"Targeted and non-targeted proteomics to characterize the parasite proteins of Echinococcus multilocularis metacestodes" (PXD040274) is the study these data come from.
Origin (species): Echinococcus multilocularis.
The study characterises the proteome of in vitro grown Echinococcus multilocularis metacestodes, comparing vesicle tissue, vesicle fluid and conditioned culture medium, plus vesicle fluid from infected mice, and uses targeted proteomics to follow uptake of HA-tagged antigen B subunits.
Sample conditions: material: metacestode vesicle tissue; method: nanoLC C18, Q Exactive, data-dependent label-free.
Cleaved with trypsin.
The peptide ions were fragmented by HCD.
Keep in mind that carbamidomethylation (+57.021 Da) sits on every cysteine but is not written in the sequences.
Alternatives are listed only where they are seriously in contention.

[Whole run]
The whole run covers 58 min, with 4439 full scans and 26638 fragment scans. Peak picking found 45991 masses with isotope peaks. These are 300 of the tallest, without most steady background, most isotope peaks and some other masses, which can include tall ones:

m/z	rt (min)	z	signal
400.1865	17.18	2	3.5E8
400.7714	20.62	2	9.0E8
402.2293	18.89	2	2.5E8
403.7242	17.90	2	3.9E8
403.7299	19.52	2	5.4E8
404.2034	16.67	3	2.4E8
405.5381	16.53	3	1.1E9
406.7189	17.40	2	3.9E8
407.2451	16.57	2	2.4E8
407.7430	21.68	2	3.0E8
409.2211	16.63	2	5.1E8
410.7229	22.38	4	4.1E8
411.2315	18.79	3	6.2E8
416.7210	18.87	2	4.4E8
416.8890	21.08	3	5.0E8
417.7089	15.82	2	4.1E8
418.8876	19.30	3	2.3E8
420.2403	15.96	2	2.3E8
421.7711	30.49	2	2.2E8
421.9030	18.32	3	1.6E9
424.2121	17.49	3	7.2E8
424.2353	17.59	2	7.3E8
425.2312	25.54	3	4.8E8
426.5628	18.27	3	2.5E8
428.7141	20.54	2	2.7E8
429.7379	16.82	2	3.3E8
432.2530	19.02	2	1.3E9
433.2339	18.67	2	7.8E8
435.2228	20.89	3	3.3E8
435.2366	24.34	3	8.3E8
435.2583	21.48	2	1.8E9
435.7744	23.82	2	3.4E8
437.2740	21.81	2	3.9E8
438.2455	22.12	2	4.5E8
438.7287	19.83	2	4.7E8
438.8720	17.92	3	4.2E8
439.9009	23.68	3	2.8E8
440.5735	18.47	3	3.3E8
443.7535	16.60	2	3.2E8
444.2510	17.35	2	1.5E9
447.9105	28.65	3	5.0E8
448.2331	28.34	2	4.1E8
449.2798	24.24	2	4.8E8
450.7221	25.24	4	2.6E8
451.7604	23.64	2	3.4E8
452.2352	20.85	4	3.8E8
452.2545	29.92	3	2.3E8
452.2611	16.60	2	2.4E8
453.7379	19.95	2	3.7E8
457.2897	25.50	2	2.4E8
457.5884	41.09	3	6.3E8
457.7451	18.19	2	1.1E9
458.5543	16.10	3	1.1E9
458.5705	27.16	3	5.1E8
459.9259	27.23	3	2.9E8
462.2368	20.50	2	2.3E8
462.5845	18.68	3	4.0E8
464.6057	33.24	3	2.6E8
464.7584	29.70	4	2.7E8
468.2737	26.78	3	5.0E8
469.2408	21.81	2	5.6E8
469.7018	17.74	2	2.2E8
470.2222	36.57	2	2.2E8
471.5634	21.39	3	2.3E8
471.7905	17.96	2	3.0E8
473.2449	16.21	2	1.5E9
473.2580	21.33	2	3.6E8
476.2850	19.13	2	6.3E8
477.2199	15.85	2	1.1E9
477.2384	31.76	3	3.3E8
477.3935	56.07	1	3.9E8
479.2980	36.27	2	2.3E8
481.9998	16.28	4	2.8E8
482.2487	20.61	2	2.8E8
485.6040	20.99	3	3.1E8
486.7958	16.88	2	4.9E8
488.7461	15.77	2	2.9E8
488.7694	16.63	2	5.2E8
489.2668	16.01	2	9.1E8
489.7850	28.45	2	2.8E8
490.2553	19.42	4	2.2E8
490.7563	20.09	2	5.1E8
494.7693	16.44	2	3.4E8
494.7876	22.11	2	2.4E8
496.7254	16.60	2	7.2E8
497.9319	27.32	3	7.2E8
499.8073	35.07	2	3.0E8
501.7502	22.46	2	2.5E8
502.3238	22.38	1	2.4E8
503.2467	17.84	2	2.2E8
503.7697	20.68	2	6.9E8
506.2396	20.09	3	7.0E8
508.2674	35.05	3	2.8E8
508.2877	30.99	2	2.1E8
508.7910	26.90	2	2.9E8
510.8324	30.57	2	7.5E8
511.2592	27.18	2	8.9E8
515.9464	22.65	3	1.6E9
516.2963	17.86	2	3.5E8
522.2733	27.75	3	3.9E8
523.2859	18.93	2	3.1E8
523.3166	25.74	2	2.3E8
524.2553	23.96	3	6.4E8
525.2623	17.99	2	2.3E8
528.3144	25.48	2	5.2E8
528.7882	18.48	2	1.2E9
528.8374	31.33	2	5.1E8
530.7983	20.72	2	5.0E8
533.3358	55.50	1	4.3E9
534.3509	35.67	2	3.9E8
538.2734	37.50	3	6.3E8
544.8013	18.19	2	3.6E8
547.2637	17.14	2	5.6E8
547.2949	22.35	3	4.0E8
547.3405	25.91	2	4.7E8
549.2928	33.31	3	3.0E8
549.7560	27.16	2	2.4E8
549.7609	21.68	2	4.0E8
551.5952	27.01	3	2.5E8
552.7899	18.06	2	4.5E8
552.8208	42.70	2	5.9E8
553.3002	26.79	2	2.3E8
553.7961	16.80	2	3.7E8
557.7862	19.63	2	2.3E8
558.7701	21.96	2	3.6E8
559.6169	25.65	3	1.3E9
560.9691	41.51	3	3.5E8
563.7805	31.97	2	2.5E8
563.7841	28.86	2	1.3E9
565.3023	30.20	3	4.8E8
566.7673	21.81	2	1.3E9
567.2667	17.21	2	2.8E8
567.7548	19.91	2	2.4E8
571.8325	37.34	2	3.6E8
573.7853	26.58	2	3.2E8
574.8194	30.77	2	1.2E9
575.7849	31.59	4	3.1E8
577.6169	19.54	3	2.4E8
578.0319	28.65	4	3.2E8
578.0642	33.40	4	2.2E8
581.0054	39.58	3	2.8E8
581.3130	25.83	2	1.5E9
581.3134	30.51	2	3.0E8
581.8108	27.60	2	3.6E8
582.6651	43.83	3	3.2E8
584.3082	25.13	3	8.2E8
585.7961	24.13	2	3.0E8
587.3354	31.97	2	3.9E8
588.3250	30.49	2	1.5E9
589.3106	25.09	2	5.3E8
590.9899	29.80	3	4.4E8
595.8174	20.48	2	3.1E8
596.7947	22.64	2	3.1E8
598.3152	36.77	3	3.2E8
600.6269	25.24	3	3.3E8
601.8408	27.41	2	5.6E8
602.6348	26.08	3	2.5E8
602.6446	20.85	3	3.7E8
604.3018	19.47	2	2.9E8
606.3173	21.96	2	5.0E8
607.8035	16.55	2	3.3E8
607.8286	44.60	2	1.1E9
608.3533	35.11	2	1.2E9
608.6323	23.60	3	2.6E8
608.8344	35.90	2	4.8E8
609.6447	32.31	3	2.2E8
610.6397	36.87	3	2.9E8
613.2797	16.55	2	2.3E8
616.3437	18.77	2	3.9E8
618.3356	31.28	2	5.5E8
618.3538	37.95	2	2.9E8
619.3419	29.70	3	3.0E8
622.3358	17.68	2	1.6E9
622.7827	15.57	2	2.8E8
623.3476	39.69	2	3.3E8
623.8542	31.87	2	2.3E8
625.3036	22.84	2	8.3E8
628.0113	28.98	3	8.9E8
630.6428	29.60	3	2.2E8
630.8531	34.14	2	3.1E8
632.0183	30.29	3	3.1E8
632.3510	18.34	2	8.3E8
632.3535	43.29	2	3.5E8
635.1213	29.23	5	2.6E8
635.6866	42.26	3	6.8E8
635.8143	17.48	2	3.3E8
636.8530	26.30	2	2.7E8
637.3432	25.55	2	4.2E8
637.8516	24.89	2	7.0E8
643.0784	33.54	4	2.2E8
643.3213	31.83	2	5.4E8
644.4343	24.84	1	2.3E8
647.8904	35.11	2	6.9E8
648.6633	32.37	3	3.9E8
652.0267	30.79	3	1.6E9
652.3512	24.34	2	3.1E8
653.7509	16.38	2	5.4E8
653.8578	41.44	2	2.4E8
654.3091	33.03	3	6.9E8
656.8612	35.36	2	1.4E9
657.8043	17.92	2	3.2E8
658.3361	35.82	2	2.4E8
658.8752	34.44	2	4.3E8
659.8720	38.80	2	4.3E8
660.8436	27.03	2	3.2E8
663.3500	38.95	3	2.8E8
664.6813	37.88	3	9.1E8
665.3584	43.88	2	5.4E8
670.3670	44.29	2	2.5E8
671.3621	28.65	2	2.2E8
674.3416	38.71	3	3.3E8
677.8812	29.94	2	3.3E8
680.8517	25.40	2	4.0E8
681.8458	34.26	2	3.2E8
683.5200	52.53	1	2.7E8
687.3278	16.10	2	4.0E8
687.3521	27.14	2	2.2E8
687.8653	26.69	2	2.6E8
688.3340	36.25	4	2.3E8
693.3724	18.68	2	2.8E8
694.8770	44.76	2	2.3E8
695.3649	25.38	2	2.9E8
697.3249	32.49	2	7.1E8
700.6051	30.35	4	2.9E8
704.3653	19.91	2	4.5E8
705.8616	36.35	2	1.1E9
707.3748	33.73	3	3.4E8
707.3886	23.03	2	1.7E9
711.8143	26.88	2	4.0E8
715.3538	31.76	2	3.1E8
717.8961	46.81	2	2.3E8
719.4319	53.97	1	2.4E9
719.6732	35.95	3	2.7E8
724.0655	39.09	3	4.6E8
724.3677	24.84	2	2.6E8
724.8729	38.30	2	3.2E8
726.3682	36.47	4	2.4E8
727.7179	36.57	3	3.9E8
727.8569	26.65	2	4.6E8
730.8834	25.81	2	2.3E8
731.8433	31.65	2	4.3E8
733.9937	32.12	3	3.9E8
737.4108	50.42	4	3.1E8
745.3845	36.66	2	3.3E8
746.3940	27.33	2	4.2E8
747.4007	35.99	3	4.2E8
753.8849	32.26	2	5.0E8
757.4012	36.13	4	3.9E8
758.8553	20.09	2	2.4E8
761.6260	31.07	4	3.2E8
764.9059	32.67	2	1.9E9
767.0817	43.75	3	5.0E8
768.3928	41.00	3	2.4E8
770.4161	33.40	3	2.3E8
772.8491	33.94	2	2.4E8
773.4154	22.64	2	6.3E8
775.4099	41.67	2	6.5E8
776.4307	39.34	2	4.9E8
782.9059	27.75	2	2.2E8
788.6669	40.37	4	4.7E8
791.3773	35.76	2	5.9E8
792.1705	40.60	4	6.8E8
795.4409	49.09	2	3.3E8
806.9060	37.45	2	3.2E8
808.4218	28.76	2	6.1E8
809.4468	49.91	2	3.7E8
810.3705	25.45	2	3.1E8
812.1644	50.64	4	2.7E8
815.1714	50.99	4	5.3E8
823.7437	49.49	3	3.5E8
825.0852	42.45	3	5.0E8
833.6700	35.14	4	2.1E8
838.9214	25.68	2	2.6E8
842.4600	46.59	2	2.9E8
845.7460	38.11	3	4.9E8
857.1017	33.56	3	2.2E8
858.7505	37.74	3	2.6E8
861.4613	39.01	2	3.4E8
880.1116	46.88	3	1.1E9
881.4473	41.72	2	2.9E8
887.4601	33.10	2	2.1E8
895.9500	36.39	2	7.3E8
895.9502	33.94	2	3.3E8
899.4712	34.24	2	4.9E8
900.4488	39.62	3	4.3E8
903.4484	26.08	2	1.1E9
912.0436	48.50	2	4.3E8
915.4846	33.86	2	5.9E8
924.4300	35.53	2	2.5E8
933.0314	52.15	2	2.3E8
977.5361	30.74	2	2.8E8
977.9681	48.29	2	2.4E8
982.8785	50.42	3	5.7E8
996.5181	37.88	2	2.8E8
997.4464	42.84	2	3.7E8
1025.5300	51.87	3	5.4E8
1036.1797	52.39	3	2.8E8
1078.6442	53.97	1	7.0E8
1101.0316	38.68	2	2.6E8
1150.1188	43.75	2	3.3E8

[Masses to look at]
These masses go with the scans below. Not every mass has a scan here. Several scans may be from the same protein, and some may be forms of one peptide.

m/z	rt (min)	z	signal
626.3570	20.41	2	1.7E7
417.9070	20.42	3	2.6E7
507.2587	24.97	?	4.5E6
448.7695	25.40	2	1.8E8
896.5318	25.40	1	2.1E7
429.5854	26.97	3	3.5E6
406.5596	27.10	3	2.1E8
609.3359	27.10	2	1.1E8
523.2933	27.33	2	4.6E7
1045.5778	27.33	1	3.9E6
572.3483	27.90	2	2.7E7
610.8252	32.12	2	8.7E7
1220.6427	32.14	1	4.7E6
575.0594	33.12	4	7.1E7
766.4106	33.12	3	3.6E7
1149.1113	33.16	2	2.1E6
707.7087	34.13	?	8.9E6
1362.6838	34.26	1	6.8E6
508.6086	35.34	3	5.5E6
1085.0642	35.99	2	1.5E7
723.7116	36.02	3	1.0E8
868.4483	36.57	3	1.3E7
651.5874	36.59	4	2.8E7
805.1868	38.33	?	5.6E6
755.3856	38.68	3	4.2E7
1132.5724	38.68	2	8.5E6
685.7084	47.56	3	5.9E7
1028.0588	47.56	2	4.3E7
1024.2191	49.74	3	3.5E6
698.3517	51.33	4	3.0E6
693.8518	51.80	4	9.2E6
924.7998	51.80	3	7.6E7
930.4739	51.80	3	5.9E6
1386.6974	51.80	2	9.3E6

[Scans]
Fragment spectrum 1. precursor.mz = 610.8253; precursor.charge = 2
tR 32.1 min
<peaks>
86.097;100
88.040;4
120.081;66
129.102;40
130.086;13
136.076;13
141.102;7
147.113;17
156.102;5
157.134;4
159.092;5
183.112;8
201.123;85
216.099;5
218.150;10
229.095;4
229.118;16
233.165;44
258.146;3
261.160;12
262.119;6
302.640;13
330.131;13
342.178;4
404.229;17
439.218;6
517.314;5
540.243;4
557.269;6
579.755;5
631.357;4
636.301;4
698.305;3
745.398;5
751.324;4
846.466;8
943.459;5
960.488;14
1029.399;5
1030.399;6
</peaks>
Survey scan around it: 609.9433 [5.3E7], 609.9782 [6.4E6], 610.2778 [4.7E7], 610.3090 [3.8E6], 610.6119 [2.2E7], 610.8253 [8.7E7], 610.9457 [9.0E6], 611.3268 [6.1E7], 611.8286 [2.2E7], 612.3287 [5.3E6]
Annotation: 147.113 is y1, 218.150 is y2, 404.229 is y3, 517.314 is y4, 631.357 is y5, 745.398 is y6, 960.488 is y8, 261.160 is b2, 129.102 is y1-H2O, 130.086 is y1-NH3, 201.123 is y2-NH3, 943.459 is y8-NH3, 233.165 is a2, 216.099 is NT internal, 229.095 is NN internal, 262.119 is FN internal, 342.178 is NNL internal, 86.097 is imm L/I, 120.081 is imm F, 159.092 is imm W
Proposed sequence: IFNTNNLWAK (firm)
Source protein: UTP--glucose-1-phosphate uridylyltransferase (EmuJ_000843500, A0A068Y7S5)

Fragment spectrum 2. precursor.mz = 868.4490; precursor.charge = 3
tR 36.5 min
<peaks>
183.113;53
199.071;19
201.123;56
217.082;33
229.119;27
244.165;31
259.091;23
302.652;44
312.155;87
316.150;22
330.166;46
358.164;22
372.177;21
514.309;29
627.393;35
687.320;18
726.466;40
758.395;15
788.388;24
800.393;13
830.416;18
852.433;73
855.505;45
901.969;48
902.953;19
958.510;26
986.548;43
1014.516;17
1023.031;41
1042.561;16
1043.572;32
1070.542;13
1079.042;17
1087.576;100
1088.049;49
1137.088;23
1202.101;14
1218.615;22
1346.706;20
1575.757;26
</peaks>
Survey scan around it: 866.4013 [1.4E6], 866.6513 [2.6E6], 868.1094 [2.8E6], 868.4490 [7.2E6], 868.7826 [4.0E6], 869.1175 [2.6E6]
Annotation: 244.165 is y2, 514.309 is y4, 627.393 is y5, 726.466 is y6, 855.505 is y7, 986.548 is y8, 1346.706 is y11, 1575.757 is y13, 788.388 is y13++, 852.433 is y14++, 901.969 is y15++, 958.510 is y16++, 1023.031 is y17++, 1137.088 is y19++, 758.395 is y19+++, 830.416 is y21+++, 201.123 is b2, 330.166 is b3, 687.320 is b6, 800.393 is b7, 1014.516 is y17-NH3++, 1079.042 is y18-NH3++, 183.113 is b2-H2O, 312.155 is b3-H2O, 199.071 is SE-H2O internal, 217.082 is SE internal, 229.119 is EV internal, 259.091 is EE internal, 316.150 is SEV internal, 358.164 is EVE internal, 372.177 is EEL internal
Proposed sequence: LSEVEELVKNDQMTMEVIRNPK as its M+1 isotope (firm)
Source protein: UTP--glucose-1-phosphate uridylyltransferase (EmuJ_000843500, A0A068Y7S5)

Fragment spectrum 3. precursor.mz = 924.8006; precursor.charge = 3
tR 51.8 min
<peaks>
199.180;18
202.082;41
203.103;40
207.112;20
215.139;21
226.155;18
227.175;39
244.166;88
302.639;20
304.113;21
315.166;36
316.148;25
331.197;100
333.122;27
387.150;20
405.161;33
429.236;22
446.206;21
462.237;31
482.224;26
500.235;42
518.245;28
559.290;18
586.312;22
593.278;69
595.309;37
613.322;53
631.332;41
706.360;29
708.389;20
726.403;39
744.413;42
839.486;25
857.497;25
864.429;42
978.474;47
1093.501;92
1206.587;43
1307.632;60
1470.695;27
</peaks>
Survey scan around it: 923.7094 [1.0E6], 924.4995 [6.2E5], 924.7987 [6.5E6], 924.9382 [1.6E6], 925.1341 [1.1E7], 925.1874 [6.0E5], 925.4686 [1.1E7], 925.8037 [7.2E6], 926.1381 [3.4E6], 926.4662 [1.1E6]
Annotation: 244.166 is y2, 331.197 is y3, 462.237 is y4, 593.278 is y5, 706.360 is y6, 864.429 is y8, 978.474 is y9, 1093.501 is y10, 1206.587 is y11, 1307.632 is y12, 1470.695 is y13, 203.103 is b2, 405.161 is b4, 518.245 is b5, 631.332 is b6, 744.413 is b7, 857.497 is b8, 226.155 is y2-H2O, 387.150 is b4-H2O, 500.235 is b5-H2O, 613.322 is b6-H2O, 726.403 is b7-H2O, 839.486 is b8-H2O, 199.180 is LL-CO internal, 202.082 is SN internal, 215.139 is TL internal, 227.175 is LL internal, 304.113 is TSD internal, 315.166 is SNL internal, 316.148 is SDL internal, 333.122 is MSN internal, 429.236 is SDLL internal, 446.206 is LMSN internal
Proposed sequence: TTSDLLLLMSNLYTLDNGTIMMSPK (firm)
Source protein: UTP--glucose-1-phosphate uridylyltransferase (EmuJ_000843500, A0A068Y7S5)

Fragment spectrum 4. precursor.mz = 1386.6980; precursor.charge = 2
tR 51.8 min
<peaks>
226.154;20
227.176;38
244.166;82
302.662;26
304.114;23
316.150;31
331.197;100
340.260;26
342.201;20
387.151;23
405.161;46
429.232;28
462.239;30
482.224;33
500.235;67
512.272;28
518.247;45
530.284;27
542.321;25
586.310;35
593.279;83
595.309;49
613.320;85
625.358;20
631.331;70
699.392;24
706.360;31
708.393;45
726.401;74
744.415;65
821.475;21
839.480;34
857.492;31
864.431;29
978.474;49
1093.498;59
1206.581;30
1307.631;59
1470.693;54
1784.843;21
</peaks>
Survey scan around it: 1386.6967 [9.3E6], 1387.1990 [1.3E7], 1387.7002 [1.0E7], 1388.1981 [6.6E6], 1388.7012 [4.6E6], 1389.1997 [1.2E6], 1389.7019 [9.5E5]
Same neutral mass as scan 3, at another charge and at about the same time. Recurring here: that scan's y5, y6, y8, y9, y10, y11, y12 and y13.
Annotation: 244.166 is y2, 331.197 is y3, 462.239 is y4, 593.279 is y5, 706.360 is y6, 864.431 is y8, 978.474 is y9, 1093.498 is y10, 1206.581 is y11, 1307.631 is y12, 1470.693 is y13, 1784.843 is y16, 405.161 is b4, 518.247 is b5, 631.331 is b6, 744.415 is b7, 857.492 is b8, 226.154 is y2-H2O, 387.151 is b4-H2O, 500.235 is b5-H2O, 613.320 is b6-H2O, 726.401 is b7-H2O, 839.480 is b8-H2O, 227.176 is LL internal, 304.114 is TSD internal, 316.150 is SDL internal, 340.260 is LLL internal, 342.201 is DLL internal, 429.232 is SDLL internal
Proposed sequence: TTSDLLLLMSNLYTLDNGTIMMSPK (firm)
Source protein: UTP--glucose-1-phosphate uridylyltransferase (EmuJ_000843500, A0A068Y7S5)

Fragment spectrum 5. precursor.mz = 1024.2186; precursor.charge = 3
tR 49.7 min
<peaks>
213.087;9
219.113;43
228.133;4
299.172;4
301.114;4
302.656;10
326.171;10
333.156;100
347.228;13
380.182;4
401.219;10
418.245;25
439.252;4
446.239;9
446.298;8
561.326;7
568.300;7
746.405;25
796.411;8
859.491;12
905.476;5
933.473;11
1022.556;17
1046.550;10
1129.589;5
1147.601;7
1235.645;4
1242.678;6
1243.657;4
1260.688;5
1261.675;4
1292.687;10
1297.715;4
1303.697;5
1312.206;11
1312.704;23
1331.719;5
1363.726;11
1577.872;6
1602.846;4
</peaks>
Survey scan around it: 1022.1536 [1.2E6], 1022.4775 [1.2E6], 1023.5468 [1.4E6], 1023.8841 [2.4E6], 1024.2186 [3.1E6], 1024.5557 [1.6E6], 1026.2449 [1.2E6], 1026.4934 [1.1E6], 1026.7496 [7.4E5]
Annotation: 347.228 is y3, 446.298 is y4, 561.326 is y5, 746.405 is y7, 859.491 is y8, 1022.556 is y9, 1292.687 is y12, 1363.726 is y13, 1312.206 is y24++, 219.113 is b2, 333.156 is b3, 446.239 is b4, 1303.697 is y24-NH3++, 418.245 is a4, 213.087 is PD internal, 228.133 is NI internal, 299.172 is ANI internal, 301.114 is GQD internal, 326.171 is IPD internal, 568.300 is PDLLE internal, 1312.704 is y24++ 13C
Proposed sequence: FANIPDLLELDHLTIAGNVYIGQDVSLK as its M+2 isotope (good)
Source protein: UTP--glucose-1-phosphate uridylyltransferase (EmuJ_000843500, A0A068Y7S5)

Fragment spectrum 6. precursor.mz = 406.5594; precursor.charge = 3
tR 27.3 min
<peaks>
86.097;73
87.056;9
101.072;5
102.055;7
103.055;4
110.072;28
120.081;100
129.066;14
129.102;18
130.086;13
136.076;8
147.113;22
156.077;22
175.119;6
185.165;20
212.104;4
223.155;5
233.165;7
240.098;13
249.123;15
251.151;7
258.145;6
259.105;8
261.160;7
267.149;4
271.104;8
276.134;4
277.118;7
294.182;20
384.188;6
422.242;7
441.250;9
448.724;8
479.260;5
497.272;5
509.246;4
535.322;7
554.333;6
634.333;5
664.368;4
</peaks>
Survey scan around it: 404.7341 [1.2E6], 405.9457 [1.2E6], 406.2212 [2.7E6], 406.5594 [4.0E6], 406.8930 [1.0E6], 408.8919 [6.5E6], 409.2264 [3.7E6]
Annotation: 156.077 is y1, 271.104 is y2, 384.188 is y3, 497.272 is y4, 634.333 is y5, 479.260 is y4-H2O, 185.165 is a2, 259.105 is SGN internal, 86.097 is imm L/I, 87.056 is imm N, 110.072 is imm H
Proposed sequence: IVSGNLHILDH (firm)
Source protein: UTP--glucose-1-phosphate uridylyltransferase (EmuJ_000843500, A0A068Y7S5)

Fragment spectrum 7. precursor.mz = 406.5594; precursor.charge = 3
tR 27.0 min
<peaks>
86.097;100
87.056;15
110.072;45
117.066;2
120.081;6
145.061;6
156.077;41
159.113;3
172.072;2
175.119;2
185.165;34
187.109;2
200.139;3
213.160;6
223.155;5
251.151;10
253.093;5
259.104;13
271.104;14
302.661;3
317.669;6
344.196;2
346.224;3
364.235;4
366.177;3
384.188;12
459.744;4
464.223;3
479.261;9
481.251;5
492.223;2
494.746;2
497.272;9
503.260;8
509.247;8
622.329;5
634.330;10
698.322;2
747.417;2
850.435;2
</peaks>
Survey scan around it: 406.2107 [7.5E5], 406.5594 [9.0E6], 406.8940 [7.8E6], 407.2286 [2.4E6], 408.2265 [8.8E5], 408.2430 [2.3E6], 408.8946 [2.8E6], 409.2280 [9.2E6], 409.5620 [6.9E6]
Same precursor as scan 6 and at about the same time. Recurring here: that scan's y1, y2, y3, y4 and y5.
Annotation: 156.077 is y1, 271.104 is y2, 384.188 is y3, 497.272 is y4, 634.330 is y5, 317.669 is y5++, 747.417 is y6, 459.744 is y8++, 503.260 is y9++, 213.160 is b2, 253.093 is y2-H2O, 366.177 is y3-H2O, 479.261 is y4-H2O, 494.746 is y9-NH3++, 185.165 is a2, 117.066 is SG-CO internal, 145.061 is SG internal, 159.113 is VS-CO internal, 172.072 is GN internal, 187.109 is VS internal, 223.155 is LH-CO internal, 251.151 is LH internal, 259.104 is SGN internal, 364.235 is LHI internal, 86.097 is imm L/I, 87.056 is imm N, 110.072 is imm H
Proposed sequence: IVSGNLHILDH (firm)
Source protein: UTP--glucose-1-phosphate uridylyltransferase (EmuJ_000843500, A0A068Y7S5)

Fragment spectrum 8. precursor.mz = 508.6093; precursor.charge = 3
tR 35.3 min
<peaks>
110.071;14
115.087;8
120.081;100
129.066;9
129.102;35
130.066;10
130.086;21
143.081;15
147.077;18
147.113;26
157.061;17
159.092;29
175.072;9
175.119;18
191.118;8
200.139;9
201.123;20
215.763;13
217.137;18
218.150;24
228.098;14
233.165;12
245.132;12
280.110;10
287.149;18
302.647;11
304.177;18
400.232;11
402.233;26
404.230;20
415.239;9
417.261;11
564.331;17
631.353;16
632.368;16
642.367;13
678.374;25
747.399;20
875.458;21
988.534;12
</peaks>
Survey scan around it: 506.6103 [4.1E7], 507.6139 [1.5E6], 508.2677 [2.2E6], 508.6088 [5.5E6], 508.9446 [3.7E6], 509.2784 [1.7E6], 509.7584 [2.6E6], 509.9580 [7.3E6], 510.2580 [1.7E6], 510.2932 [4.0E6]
Relative to scan 1, this peptide measures about 303.17 Da heavier. Recurring here: scan 1's y1, y2, y3 and y5. Shifted by that mass: that scan's b2 to 564.331 (b4 here).
Annotation: 147.113 is y1, 218.150 is y2, 404.230 is y3, 631.353 is y5, 304.177 is b2, 417.261 is b3, 564.331 is b4, 678.374 is b5, 129.102 is y1-H2O, 130.086 is y1-NH3, 200.139 is y2-H2O, 201.123 is y2-NH3, 287.149 is b2-NH3, 400.232 is b3-NH3, 875.458 is b7-H2O, 120.081 is imm F, 159.092 is imm W
Proposed sequence: FRIFNTNNLWAK (firm)
Source protein: UTP--glucose-1-phosphate uridylyltransferase (EmuJ_000843500, A0A068Y7S5)

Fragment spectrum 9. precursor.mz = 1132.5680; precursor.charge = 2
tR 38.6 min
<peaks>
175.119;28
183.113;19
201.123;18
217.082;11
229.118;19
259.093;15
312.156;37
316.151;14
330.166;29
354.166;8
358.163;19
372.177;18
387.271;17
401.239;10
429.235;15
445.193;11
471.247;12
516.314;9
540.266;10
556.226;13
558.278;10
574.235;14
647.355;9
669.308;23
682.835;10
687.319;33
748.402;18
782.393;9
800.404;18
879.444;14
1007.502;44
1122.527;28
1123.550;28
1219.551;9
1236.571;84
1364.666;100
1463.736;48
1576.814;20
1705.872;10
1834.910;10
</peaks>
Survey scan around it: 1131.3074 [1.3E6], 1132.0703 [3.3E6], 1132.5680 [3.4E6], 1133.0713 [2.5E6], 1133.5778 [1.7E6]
Annotation: 175.119 is y1, 387.271 is y3, 516.314 is y4, 647.355 is y5, 748.402 is y6, 879.444 is y7, 1007.502 is y8, 1122.527 is y9, 1236.571 is y10, 1364.666 is y11, 682.835 is y11++, 1463.736 is y12, 1576.814 is y13, 1705.872 is y14, 1834.910 is y15, 201.123 is b2, 330.166 is b3, 429.235 is b4, 558.278 is b5, 687.319 is b6, 800.404 is b7, 1219.551 is y10-NH3, 183.113 is b2-H2O, 312.156 is b3-H2O, 540.266 is b5-H2O, 669.308 is b6-H2O, 782.393 is b7-H2O, 401.239 is a4, 1123.550 is prec-NH3++, 217.082 is SE internal, 229.118 is EV internal, 259.093 is EE internal, 316.151 is SEV internal, 354.166 is EEL-H2O internal, 358.163 is EVE internal, 372.177 is EEL internal, 445.193 is SEVE internal, 471.247 is VEEL internal
Proposed sequence: LSEVEELVKNDQMTMEVIR as its M+1 isotope (firm)
Source protein: UTP--glucose-1-phosphate uridylyltransferase (EmuJ_000843500, A0A068Y7S5)

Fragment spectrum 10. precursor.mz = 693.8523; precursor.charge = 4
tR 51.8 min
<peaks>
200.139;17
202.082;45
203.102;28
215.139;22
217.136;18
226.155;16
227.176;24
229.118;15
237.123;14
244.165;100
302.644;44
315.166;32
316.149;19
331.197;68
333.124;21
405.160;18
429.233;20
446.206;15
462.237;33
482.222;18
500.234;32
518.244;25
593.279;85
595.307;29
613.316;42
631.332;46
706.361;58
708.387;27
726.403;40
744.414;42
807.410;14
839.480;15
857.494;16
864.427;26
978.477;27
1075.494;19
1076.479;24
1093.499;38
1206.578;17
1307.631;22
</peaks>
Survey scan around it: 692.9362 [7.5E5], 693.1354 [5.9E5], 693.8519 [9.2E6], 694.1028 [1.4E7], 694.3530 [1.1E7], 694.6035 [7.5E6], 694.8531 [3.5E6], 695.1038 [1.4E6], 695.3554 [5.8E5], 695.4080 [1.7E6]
The same neutral mass as scan 3, in a different charge state and at about the same time. The peaks in common include scan 3's y4, y5, y6, y8, y9, y10, y11 and y12.
Annotation: 244.165 is y2, 331.197 is y3, 462.237 is y4, 593.279 is y5, 706.361 is y6, 807.410 is y7, 864.427 is y8, 978.477 is y9, 1093.499 is y10, 1206.578 is y11, 1307.631 is y12, 203.102 is b2, 405.160 is b4, 518.244 is b5, 631.332 is b6, 744.414 is b7, 857.494 is b8, 226.155 is y2-H2O, 1075.494 is y10-H2O, 1076.479 is y10-NH3, 500.234 is b5-H2O, 613.316 is b6-H2O, 726.403 is b7-H2O, 839.480 is b8-H2O, 202.082 is SN internal, 215.139 is TL internal, 227.176 is LL internal, 229.118 is DL internal, 315.166 is SNL internal, 316.149 is SDL internal, 333.124 is MSN internal, 429.233 is SDLL internal, 446.206 is LMSN internal
Proposed sequence: TTSDLLLLMSNLYTLDNGTIMMSPK (firm)
Source protein: UTP--glucose-1-phosphate uridylyltransferase (EmuJ_000843500, A0A068Y7S5)

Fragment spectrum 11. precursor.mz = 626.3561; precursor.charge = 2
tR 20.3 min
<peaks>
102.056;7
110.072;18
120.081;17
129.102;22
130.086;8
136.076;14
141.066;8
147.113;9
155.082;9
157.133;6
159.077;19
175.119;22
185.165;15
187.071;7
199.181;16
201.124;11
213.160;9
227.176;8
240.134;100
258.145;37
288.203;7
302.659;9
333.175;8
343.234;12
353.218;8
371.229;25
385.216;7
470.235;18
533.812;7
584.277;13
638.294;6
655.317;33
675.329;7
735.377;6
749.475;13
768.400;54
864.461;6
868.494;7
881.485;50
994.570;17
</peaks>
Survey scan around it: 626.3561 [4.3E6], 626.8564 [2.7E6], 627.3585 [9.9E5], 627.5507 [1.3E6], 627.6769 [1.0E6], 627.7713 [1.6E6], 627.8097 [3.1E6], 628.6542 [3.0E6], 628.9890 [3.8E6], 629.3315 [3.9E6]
Annotation: 147.113 is y1, 333.175 is y3, 470.235 is y4, 584.277 is y5, 655.317 is y6, 768.400 is y7, 881.485 is y8, 994.570 is y9, 159.077 is b2, 258.145 is b3, 371.229 is b4, 129.102 is y1-H2O, 130.086 is y1-NH3, 638.294 is y6-NH3, 864.461 is y8-NH3, 141.066 is b2-H2O, 240.134 is b3-H2O, 353.218 is b4-H2O, 343.234 is a4, 185.165 is VI-CO internal, 187.071 is GE internal, 199.181 is II-CO internal, 201.124 is TV internal, 213.160 is VI internal, 227.176 is II internal, 102.056 is imm E, 110.072 is imm H
Proposed sequence: GTVIIIANHGEK (firm)
Source protein: UTP--glucose-1-phosphate uridylyltransferase (EmuJ_000843500, A0A068Y7S5)

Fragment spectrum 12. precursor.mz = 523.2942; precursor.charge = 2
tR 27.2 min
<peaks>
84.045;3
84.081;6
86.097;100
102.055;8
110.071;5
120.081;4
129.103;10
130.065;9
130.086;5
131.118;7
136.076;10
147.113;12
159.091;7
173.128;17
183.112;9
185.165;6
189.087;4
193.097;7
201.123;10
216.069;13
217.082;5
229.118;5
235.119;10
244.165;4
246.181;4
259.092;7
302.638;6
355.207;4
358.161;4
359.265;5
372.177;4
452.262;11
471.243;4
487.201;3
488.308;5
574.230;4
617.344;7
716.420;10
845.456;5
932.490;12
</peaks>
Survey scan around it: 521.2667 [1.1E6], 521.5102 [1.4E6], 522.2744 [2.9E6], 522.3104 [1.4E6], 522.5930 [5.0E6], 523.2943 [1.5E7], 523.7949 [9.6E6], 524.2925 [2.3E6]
Annotation: 147.113 is y1, 246.181 is y2, 359.265 is y3, 488.308 is y4, 617.344 is y5, 716.420 is y6, 845.456 is y7, 932.490 is y8, 201.123 is b2, 129.103 is y1-H2O, 130.086 is y1-NH3, 183.112 is b2-H2O, 173.128 is a2, 189.087 is SE-CO internal, 217.082 is SE internal, 229.118 is EV internal, 259.092 is EE internal, 358.161 is EVE internal, 372.177 is EEL internal, 471.243 is VEEL internal, 487.201 is EVEE internal, 84.045 is imm E-H2O, 84.081 is imm K-NH3, 86.097 is imm L/I, 102.055 is imm E
Proposed sequence: LSEVEELVK (firm)
Source protein: UTP--glucose-1-phosphate uridylyltransferase (EmuJ_000843500, A0A068Y7S5)

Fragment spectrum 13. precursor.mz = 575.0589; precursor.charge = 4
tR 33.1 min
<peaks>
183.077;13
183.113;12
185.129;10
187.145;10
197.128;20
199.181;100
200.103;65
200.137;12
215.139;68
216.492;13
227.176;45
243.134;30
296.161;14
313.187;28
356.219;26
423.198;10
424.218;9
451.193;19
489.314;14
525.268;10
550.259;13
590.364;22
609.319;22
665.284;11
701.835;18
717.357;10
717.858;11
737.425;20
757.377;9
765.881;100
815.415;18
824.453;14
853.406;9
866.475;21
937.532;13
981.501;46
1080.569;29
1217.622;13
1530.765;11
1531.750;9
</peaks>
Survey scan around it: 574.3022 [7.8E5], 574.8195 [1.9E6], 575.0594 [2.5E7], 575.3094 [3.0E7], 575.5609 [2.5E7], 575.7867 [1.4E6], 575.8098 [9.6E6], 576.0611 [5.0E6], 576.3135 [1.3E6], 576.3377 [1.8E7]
Annotation: 489.314 is y4, 590.364 is y5, 737.425 is y6, 866.475 is y7, 981.501 is y8, 1080.569 is y9, 1217.622 is y10, 717.357 is y12++, 1530.765 is y13, 765.881 is y13++, 815.415 is y14++, 227.176 is b2, 356.219 is b3, 199.181 is a2, 185.129 is IA internal, 197.128 is VP internal, 200.103 is AQ internal, 215.139 is LE-CO internal, 243.134 is LE internal, 313.187 is IAQ internal, 451.193 is PSEH internal, 550.259 is PSEHV internal, 665.284 is PSEHVD internal, 717.858 is y12++ 13C
Proposed sequence: LLEIAQVPSEHVDEFTSVRK (firm)
Source protein: UTP--glucose-1-phosphate uridylyltransferase (EmuJ_000843500, A0A068Y7S5)

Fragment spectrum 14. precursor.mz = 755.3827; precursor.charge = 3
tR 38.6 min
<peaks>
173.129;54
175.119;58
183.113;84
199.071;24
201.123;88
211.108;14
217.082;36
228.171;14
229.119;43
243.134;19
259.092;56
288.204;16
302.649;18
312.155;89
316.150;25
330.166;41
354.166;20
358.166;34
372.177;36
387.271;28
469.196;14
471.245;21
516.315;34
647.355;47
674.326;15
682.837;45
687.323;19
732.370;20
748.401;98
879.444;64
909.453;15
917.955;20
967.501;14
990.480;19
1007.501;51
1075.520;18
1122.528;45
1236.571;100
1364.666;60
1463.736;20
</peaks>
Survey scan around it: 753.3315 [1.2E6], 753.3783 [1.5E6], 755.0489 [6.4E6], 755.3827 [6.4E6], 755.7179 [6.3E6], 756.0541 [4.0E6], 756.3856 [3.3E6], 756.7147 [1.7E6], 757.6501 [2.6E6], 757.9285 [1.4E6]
Annotation: 175.119 is y1, 288.204 is y2, 387.271 is y3, 516.315 is y4, 647.355 is y5, 748.401 is y6, 879.444 is y7, 1007.501 is y8, 1122.528 is y9, 1236.571 is y10, 1364.666 is y11, 682.837 is y11++, 1463.736 is y12, 732.370 is y12++, 917.955 is y15++, 1075.520 is y18++, 201.123 is b2, 330.166 is b3, 687.323 is b6, 990.480 is y8-NH3, 674.326 is y11-NH3++, 183.113 is b2-H2O, 312.155 is b3-H2O, 173.129 is a2, 199.071 is SE-H2O internal, 211.108 is EV-H2O internal, 217.082 is SE internal, 228.171 is VK internal, 229.119 is EV internal, 243.134 is EL internal, 259.092 is EE internal, 316.150 is SEV internal, 354.166 is EEL-H2O internal, 372.177 is EEL internal, 471.245 is VEEL internal
Proposed sequence: LSEVEELVKNDQMTMEVIR as its M+1 isotope (firm)
Source protein: UTP--glucose-1-phosphate uridylyltransferase (EmuJ_000843500, A0A068Y7S5)

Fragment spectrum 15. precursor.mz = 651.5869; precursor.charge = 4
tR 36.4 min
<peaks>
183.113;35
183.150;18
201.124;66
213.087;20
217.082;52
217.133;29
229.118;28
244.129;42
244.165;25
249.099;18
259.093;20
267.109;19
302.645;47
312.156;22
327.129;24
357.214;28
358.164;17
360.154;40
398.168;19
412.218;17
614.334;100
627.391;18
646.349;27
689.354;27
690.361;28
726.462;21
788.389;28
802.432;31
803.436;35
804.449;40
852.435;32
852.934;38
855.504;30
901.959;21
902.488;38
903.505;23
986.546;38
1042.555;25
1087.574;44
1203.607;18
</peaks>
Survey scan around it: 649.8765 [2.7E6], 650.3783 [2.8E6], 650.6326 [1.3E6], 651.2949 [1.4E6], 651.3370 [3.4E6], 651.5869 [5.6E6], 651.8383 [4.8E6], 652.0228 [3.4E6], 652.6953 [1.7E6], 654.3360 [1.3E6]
Annotation: 244.165 is y2, 627.391 is y5, 726.462 is y6, 855.504 is y7, 986.546 is y8, 1087.574 is y9, 788.389 is y13++, 852.435 is y14++, 901.959 is y15++, 201.124 is b2, 183.113 is b2-H2O, 312.156 is b3-H2O, 852.934 is y14++ 13C
Proposed sequence: LSEVEELVKNDQMTMEVIRNPK as its M+1 isotope (good)
Source protein: UTP--glucose-1-phosphate uridylyltransferase (EmuJ_000843500, A0A068Y7S5)

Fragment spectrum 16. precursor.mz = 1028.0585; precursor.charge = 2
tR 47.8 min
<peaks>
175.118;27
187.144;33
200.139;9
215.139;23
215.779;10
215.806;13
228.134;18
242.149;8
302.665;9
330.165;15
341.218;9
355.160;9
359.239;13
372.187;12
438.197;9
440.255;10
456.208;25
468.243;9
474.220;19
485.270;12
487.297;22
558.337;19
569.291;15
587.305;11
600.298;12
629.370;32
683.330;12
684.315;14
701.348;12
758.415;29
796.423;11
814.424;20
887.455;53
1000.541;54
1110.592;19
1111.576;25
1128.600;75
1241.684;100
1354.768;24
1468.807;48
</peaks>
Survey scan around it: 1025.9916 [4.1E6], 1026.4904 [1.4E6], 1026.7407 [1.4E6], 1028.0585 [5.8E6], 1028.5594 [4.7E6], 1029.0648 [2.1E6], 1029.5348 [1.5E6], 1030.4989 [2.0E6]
Annotation: 175.118 is y1, 359.239 is y3, 487.297 is y5, 558.337 is y6, 629.370 is y7, 758.415 is y8, 887.455 is y9, 1000.541 is y10, 1128.600 is y11, 1241.684 is y12, 1354.768 is y13, 1468.807 is y14, 215.139 is b2, 330.165 is b3, 474.220 is b5, 587.305 is b6, 701.348 is b7, 814.424 is b8, 1110.592 is y11-H2O, 1111.576 is y11-NH3, 456.208 is b5-H2O, 569.291 is b6-H2O, 683.330 is b7-H2O, 684.315 is b7-NH3, 796.423 is b8-H2O, 187.144 is a2, 200.139 is IN-CO internal, 228.134 is IN internal, 242.149 is IQ internal, 341.218 is INI internal, 372.187 is SGIN internal
Proposed sequence: TLDSGINIIQLEEAAGAAIR (firm)
Source protein: UTP--glucose-1-phosphate uridylyltransferase (EmuJ_000843500, A0A068Y7S5)

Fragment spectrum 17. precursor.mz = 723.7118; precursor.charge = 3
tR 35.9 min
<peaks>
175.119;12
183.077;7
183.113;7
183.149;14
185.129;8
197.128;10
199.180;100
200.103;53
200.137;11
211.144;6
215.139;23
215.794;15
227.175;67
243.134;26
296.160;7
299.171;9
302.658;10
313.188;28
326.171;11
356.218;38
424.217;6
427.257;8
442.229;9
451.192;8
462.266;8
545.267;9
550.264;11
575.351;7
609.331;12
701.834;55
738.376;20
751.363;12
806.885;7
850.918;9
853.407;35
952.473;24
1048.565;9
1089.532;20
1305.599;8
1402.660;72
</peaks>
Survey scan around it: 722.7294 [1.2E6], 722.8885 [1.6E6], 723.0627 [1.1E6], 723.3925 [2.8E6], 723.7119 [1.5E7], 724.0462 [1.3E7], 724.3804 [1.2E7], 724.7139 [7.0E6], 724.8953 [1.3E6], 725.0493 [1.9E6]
Relative to scan 13, this peptide measures about 128.09 Da lighter. The peaks in common include that scan's b2 and b3. Moved by the same mass: scan 13's y5 to 462.266 (y4 here), y6 to 609.331 (y5 here), y7 to 738.376 (y6 here), y8 to 853.407 (y7 here), y9 to 952.473 (y8 here).
Annotation: 175.119 is y1, 462.266 is y4, 609.331 is y5, 738.376 is y6, 853.407 is y7, 952.473 is y8, 1089.532 is y9, 545.267 is y9++, 1305.599 is y11, 1402.660 is y12, 701.834 is y12++, 751.363 is y13++, 850.918 is y15++, 227.175 is b2, 356.218 is b3, 806.885 is y14-NH3++, 199.180 is a2, 185.129 is IA internal, 197.128 is VP internal, 200.103 is AQ internal, 215.139 is LE-CO internal, 243.134 is LE internal, 299.171 is AQV internal, 313.188 is IAQ internal, 427.257 is LEIA internal, 442.229 is EIAQ internal, 451.192 is PSEH internal, 550.264 is PSEHV internal
Proposed sequence: LLEIAQVPSEHVDEFTSVR (firm)
Source protein: UTP--glucose-1-phosphate uridylyltransferase (EmuJ_000843500, A0A068Y7S5)

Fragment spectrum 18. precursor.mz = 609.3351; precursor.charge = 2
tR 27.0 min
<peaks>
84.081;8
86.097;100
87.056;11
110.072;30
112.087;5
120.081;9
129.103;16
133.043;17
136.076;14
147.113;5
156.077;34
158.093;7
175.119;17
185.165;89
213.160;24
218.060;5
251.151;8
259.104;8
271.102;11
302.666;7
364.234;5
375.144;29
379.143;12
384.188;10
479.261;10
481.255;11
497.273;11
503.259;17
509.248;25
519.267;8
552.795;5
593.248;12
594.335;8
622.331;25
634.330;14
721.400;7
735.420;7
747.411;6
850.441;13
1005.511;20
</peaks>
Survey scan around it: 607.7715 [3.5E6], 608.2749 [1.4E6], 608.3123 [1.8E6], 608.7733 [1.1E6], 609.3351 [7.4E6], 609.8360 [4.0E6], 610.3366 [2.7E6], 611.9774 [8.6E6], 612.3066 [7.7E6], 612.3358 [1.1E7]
The same neutral mass as scan 6, in a different charge state and at about the same time. The peaks in common include scan 6's y1, y2, y3, y4 and y5.
Annotation: 156.077 is y1, 271.102 is y2, 384.188 is y3, 497.273 is y4, 634.330 is y5, 747.411 is y6, 1005.511 is y9, 503.259 is y9++, 552.795 is y10++, 213.160 is b2, 721.400 is b7, 479.261 is y4-H2O, 185.165 is a2, 251.151 is LH internal, 259.104 is SGN internal, 364.234 is LHI internal, 86.097 is imm L/I, 87.056 is imm N, 110.072 is imm H
Proposed sequence: IVSGNLHILDH (firm)
Source protein: UTP--glucose-1-phosphate uridylyltransferase (EmuJ_000843500, A0A068Y7S5)

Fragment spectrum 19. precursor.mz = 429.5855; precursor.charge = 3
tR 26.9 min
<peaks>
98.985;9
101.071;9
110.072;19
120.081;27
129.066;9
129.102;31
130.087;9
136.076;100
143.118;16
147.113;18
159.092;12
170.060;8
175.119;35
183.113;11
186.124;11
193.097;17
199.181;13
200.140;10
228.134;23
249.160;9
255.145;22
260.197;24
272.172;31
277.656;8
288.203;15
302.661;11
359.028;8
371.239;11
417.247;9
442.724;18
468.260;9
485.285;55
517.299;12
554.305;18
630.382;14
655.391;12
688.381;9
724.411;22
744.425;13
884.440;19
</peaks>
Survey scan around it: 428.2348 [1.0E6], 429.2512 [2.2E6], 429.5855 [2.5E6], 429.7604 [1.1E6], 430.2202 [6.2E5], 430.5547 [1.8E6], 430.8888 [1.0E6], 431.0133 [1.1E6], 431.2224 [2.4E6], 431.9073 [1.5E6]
Annotation: 175.119 is y1, 272.172 is y2, 371.239 is y3, 186.124 is y3++, 485.285 is y4, 655.391 is y6, 688.381 is b7, 255.145 is y2-NH3, 468.260 is y4-NH3, 120.081 is imm F
Proposed sequence: NFKGAIGINVPR as its M+1 isotope (firm)
Source protein: UTP--glucose-1-phosphate uridylyltransferase (EmuJ_000843500, A0A068Y7S5)

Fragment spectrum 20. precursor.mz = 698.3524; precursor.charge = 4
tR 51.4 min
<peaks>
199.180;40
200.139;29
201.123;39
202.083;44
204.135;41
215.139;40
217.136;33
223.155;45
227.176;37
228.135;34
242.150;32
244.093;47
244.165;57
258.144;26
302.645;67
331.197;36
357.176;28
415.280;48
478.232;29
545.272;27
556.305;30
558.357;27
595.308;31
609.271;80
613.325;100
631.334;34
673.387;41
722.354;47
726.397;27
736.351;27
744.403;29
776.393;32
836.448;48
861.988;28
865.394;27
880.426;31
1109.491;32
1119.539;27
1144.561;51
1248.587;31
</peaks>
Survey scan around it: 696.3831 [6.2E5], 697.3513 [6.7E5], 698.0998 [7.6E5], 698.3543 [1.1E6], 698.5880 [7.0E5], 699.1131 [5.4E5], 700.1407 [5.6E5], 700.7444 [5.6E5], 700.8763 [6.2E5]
Annotation: 244.165 is y2, 331.197 is y3, 478.232 is y4, 609.271 is y5, 722.354 is y6, 880.426 is y8, 1109.491 is y10, 631.334 is b6, 545.272 is y5-CH4SO, 726.397 is b7-H2O
Proposed sequence: TTSDLLLLMSNLYTLDNGTIMM[+15.9949]SPK as its M+2 isotope (good)
Source protein: UTP--glucose-1-phosphate uridylyltransferase (EmuJ_000843500, A0A068Y7S5)

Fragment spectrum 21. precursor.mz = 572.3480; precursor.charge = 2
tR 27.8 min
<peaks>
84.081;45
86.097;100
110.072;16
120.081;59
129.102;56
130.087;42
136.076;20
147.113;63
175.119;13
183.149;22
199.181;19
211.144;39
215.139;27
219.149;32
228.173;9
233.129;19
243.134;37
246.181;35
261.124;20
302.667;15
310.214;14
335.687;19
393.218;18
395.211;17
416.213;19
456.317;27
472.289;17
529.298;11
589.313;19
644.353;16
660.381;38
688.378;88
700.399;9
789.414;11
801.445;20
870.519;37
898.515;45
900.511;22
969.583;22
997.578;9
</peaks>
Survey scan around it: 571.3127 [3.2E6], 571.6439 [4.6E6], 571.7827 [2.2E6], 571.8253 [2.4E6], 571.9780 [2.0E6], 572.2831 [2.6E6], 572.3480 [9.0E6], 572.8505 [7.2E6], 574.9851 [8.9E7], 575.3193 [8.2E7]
Annotation: 147.113 is y1, 246.181 is y2, 456.317 is y4, 589.313 is b5, 688.378 is b6, 393.218 is b7++, 898.515 is b8, 997.578 is b9, 129.102 is y1-H2O, 130.087 is y1-NH3, 228.173 is y2-H2O, 969.583 is y9-H2O, 335.687 is b6-H2O++, 660.381 is a6, 870.519 is a8, 183.149 is PL-CO internal, 211.144 is PL internal, 310.214 is VPL internal, 84.081 is imm K-NH3, 86.097 is imm L/I, 120.081 is imm F
Proposed sequence: RSFPTVPLVK (firm)
Source protein: UTP--glucose-1-phosphate uridylyltransferase (EmuJ_000843500, A0A068Y7S5)
Probable second peptide in the scan: IEVTEVPISR (2+), giving 175.119 is y1, 243.134 is b2, 472.289 is y4, 700.399 is y6, 801.445 is y7, 900.511 is y8

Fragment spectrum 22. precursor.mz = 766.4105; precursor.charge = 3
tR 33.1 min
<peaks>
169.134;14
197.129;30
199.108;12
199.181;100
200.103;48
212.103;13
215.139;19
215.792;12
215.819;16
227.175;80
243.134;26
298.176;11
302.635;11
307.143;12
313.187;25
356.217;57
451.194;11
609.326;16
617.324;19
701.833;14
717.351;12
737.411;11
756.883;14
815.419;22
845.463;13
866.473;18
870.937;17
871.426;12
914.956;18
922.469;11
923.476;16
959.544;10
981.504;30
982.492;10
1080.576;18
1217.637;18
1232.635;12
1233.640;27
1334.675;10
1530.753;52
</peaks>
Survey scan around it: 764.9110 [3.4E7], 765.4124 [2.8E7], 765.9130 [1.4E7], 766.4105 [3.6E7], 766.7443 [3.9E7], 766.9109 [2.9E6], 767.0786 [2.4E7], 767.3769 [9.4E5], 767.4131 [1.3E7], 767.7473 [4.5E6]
Same neutral mass as scan 13, at another charge and at about the same time. Shared peaks include that scan's b2, b3, y7, y8, y12++, y13 and y14++.
Annotation: 866.473 is y7, 981.504 is y8, 717.351 is y12++, 1530.753 is y13, 815.419 is y14++, 914.956 is y16++, 227.175 is b2, 356.217 is b3, 1080.576 is b10, 1217.637 is b11, 609.326 is b11++, 756.883 is y13-H2O++, 870.937 is y15-NH3++, 199.181 is a2, 169.134 is VP-CO internal, 197.129 is VP internal, 200.103 is AQ internal, 215.139 is LE-CO internal, 243.134 is LE internal, 313.187 is IAQ internal, 451.194 is PSEH internal
Proposed sequence: LLEIAQVPSEHVDEFTSVRK (firm)
Source protein: UTP--glucose-1-phosphate uridylyltransferase (EmuJ_000843500, A0A068Y7S5)

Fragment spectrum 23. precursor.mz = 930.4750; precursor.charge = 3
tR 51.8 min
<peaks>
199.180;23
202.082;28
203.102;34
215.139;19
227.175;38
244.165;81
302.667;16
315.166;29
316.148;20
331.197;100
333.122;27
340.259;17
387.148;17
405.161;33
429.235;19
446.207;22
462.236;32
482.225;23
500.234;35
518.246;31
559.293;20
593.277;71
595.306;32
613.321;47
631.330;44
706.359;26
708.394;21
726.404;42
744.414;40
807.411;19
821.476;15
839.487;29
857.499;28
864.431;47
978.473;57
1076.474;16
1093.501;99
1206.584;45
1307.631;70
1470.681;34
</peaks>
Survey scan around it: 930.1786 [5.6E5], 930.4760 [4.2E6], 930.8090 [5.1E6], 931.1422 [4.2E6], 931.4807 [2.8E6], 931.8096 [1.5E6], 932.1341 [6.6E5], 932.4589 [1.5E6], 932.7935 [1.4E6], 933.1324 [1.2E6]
Annotation: 244.165 is y2, 331.197 is y3, 462.236 is y4, 593.277 is y5, 706.359 is y6, 807.411 is y7, 864.431 is y8, 978.473 is y9, 1093.501 is y10, 1206.584 is y11, 1307.631 is y12, 203.102 is b2, 405.161 is b4, 518.246 is b5, 631.330 is b6, 744.414 is b7, 857.499 is b8, 1076.474 is y10-NH3, 387.148 is b4-H2O, 500.234 is b5-H2O, 613.321 is b6-H2O, 726.404 is b7-H2O, 839.487 is b8-H2O, 199.180 is LL-CO internal, 202.082 is SN internal, 215.139 is TL internal, 227.175 is LL internal, 315.166 is SNL internal, 316.148 is SDL internal, 340.259 is LLL internal, 429.235 is SDLL internal
Proposed sequence: TTSDLLLLM[+15.9949]SNLYTLDNGTIMMSPK as its M+1 isotope (good)
Source protein: UTP--glucose-1-phosphate uridylyltransferase (EmuJ_000843500, A0A068Y7S5)

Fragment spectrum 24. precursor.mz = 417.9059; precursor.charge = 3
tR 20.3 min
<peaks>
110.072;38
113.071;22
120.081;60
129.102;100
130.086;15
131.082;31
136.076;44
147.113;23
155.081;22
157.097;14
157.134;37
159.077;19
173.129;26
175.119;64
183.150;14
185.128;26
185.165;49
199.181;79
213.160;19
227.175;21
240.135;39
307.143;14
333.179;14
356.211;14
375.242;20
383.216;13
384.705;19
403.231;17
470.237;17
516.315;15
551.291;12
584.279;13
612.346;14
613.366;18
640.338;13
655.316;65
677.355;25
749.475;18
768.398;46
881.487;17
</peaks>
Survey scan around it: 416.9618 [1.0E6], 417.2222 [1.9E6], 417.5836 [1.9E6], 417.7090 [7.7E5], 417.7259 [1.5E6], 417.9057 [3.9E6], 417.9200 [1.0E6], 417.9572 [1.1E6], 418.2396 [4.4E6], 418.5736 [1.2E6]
Same neutral mass as scan 11, in a different charge state and at about the same time. Recurring here: scan 11's b2, y1, y3, y4, y5, y6, y7 and y8.
Annotation: 147.113 is y1, 333.179 is y3, 470.237 is y4, 584.279 is y5, 655.316 is y6, 768.398 is y7, 384.705 is y7++, 881.487 is y8, 159.077 is b2, 129.102 is y1-H2O, 130.086 is y1-NH3, 240.135 is b3-H2O, 131.082 is a2, 110.072 is imm H
Proposed sequence: GTVIIIANHGEK (firm)
Source protein: UTP--glucose-1-phosphate uridylyltransferase (EmuJ_000843500, A0A068Y7S5)

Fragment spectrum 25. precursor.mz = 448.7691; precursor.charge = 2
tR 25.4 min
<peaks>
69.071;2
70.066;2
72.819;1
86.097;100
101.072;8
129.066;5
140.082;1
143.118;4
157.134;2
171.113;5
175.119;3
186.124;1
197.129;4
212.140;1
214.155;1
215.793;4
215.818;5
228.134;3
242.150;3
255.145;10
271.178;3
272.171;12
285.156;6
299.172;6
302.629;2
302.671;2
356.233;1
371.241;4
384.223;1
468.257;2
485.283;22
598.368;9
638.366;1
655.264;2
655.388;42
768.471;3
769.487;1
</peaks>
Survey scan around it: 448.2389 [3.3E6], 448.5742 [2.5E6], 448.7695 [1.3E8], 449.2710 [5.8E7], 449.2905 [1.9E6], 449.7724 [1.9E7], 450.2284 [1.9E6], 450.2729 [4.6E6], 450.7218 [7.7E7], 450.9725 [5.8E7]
Annotation: 175.119 is y1, 272.171 is y2, 371.241 is y3, 485.283 is y4, 598.368 is y5, 655.388 is y6, 768.471 is y7, 129.066 is b2, 242.150 is b3, 299.172 is b4, 255.145 is y2-NH3, 468.257 is y4-NH3, 638.366 is y6-NH3, 101.072 is a2, 214.155 is a3, 271.178 is a4, 143.118 is IG-CO internal, 171.113 is IG internal, 197.129 is VP internal, 228.134 is IN internal, 285.156 is GIN internal, 384.223 is GINV internal, 70.066 is imm P, 86.097 is imm L/I
Proposed sequence: GAIGINVPR (firm)
Source protein: UTP--glucose-1-phosphate uridylyltransferase (EmuJ_000843500, A0A068Y7S5)

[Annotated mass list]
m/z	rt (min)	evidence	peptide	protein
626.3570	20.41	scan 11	GTVIIIANHGEK	UTP--glucose-1-phosphate uridylyltransferase (A0A068Y7S5)
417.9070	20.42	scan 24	GTVIIIANHGEK	UTP--glucose-1-phosphate uridylyltransferase (A0A068Y7S5)
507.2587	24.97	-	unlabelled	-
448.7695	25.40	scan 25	GAIGINVPR	UTP--glucose-1-phosphate uridylyltransferase (A0A068Y7S5)
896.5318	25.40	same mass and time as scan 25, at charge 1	GAIGINVPR	UTP--glucose-1-phosphate uridylyltransferase (A0A068Y7S5)
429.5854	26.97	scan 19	NFKGAIGINVPR as its M+1 isotope	UTP--glucose-1-phosphate uridylyltransferase (A0A068Y7S5)
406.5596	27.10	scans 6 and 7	IVSGNLHILDH	UTP--glucose-1-phosphate uridylyltransferase (A0A068Y7S5)
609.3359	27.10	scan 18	IVSGNLHILDH	UTP--glucose-1-phosphate uridylyltransferase (A0A068Y7S5)
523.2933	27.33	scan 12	LSEVEELVK	UTP--glucose-1-phosphate uridylyltransferase (A0A068Y7S5)
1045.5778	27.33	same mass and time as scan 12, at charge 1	LSEVEELVK	UTP--glucose-1-phosphate uridylyltransferase (A0A068Y7S5)
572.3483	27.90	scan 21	RSFPTVPLVK	UTP--glucose-1-phosphate uridylyltransferase (A0A068Y7S5)
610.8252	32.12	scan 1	IFNTNNLWAK	UTP--glucose-1-phosphate uridylyltransferase (A0A068Y7S5)
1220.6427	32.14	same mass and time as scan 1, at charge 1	IFNTNNLWAK	UTP--glucose-1-phosphate uridylyltransferase (A0A068Y7S5)
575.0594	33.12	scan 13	LLEIAQVPSEHVDEFTSVRK	UTP--glucose-1-phosphate uridylyltransferase (A0A068Y7S5)
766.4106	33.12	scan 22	LLEIAQVPSEHVDEFTSVRK	UTP--glucose-1-phosphate uridylyltransferase (A0A068Y7S5)
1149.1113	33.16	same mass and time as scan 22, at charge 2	LLEIAQVPSEHVDEFTSVRK	UTP--glucose-1-phosphate uridylyltransferase (A0A068Y7S5)
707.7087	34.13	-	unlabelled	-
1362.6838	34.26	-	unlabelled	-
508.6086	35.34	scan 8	FRIFNTNNLWAK	UTP--glucose-1-phosphate uridylyltransferase (A0A068Y7S5)
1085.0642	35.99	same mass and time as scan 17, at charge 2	LLEIAQVPSEHVDEFTSVR	UTP--glucose-1-phosphate uridylyltransferase (A0A068Y7S5)
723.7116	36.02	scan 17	LLEIAQVPSEHVDEFTSVR	UTP--glucose-1-phosphate uridylyltransferase (A0A068Y7S5)
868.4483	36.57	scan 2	LSEVEELVKNDQMTMEVIRNPK as its M+1 isotope	UTP--glucose-1-phosphate uridylyltransferase (A0A068Y7S5)
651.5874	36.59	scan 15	LSEVEELVKNDQMTMEVIRNPK as its M+1 isotope	UTP--glucose-1-phosphate uridylyltransferase (A0A068Y7S5)
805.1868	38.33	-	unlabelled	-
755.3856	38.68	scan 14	LSEVEELVKNDQMTMEVIR as its M+1 isotope	UTP--glucose-1-phosphate uridylyltransferase (A0A068Y7S5)
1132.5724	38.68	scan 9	LSEVEELVKNDQMTMEVIR as its M+1 isotope	UTP--glucose-1-phosphate uridylyltransferase (A0A068Y7S5)
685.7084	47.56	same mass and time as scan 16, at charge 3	TLDSGINIIQLEEAAGAAIR	UTP--glucose-1-phosphate uridylyltransferase (A0A068Y7S5)
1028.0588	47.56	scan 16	TLDSGINIIQLEEAAGAAIR	UTP--glucose-1-phosphate uridylyltransferase (A0A068Y7S5)
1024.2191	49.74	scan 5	FANIPDLLELDHLTIAGNVYIGQDVSLK as its M+2 isotope	UTP--glucose-1-phosphate uridylyltransferase (A0A068Y7S5)
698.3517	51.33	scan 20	TTSDLLLLMSNLYTLDNGTIMM[+15.9949]SPK as its M+2 isotope	UTP--glucose-1-phosphate uridylyltransferase (A0A068Y7S5)
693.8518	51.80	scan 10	TTSDLLLLMSNLYTLDNGTIMMSPK	UTP--glucose-1-phosphate uridylyltransferase (A0A068Y7S5)
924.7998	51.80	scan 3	TTSDLLLLMSNLYTLDNGTIMMSPK	UTP--glucose-1-phosphate uridylyltransferase (A0A068Y7S5)
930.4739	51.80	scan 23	TTSDLLLLM[+15.9949]SNLYTLDNGTIMMSPK as its M+1 isotope	UTP--glucose-1-phosphate uridylyltransferase (A0A068Y7S5)
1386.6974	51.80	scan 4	TTSDLLLLMSNLYTLDNGTIMMSPK	UTP--glucose-1-phosphate uridylyltransferase (A0A068Y7S5)

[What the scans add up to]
- Scans 1, 2, 3, 4, 5, 6, 7, 8, 9, 10, 11, 12, 13, 14, 15, 16, 17, 18, 19, 20, 21, 22, 23, 24 and 25: 15 peptides of UTP--glucose-1-phosphate uridylyltransferase (EmuJ_000843500, A0A068Y7S5). These scans cover residues 303-388, 396-430, 445-484 and 497-507 of its 507 residues.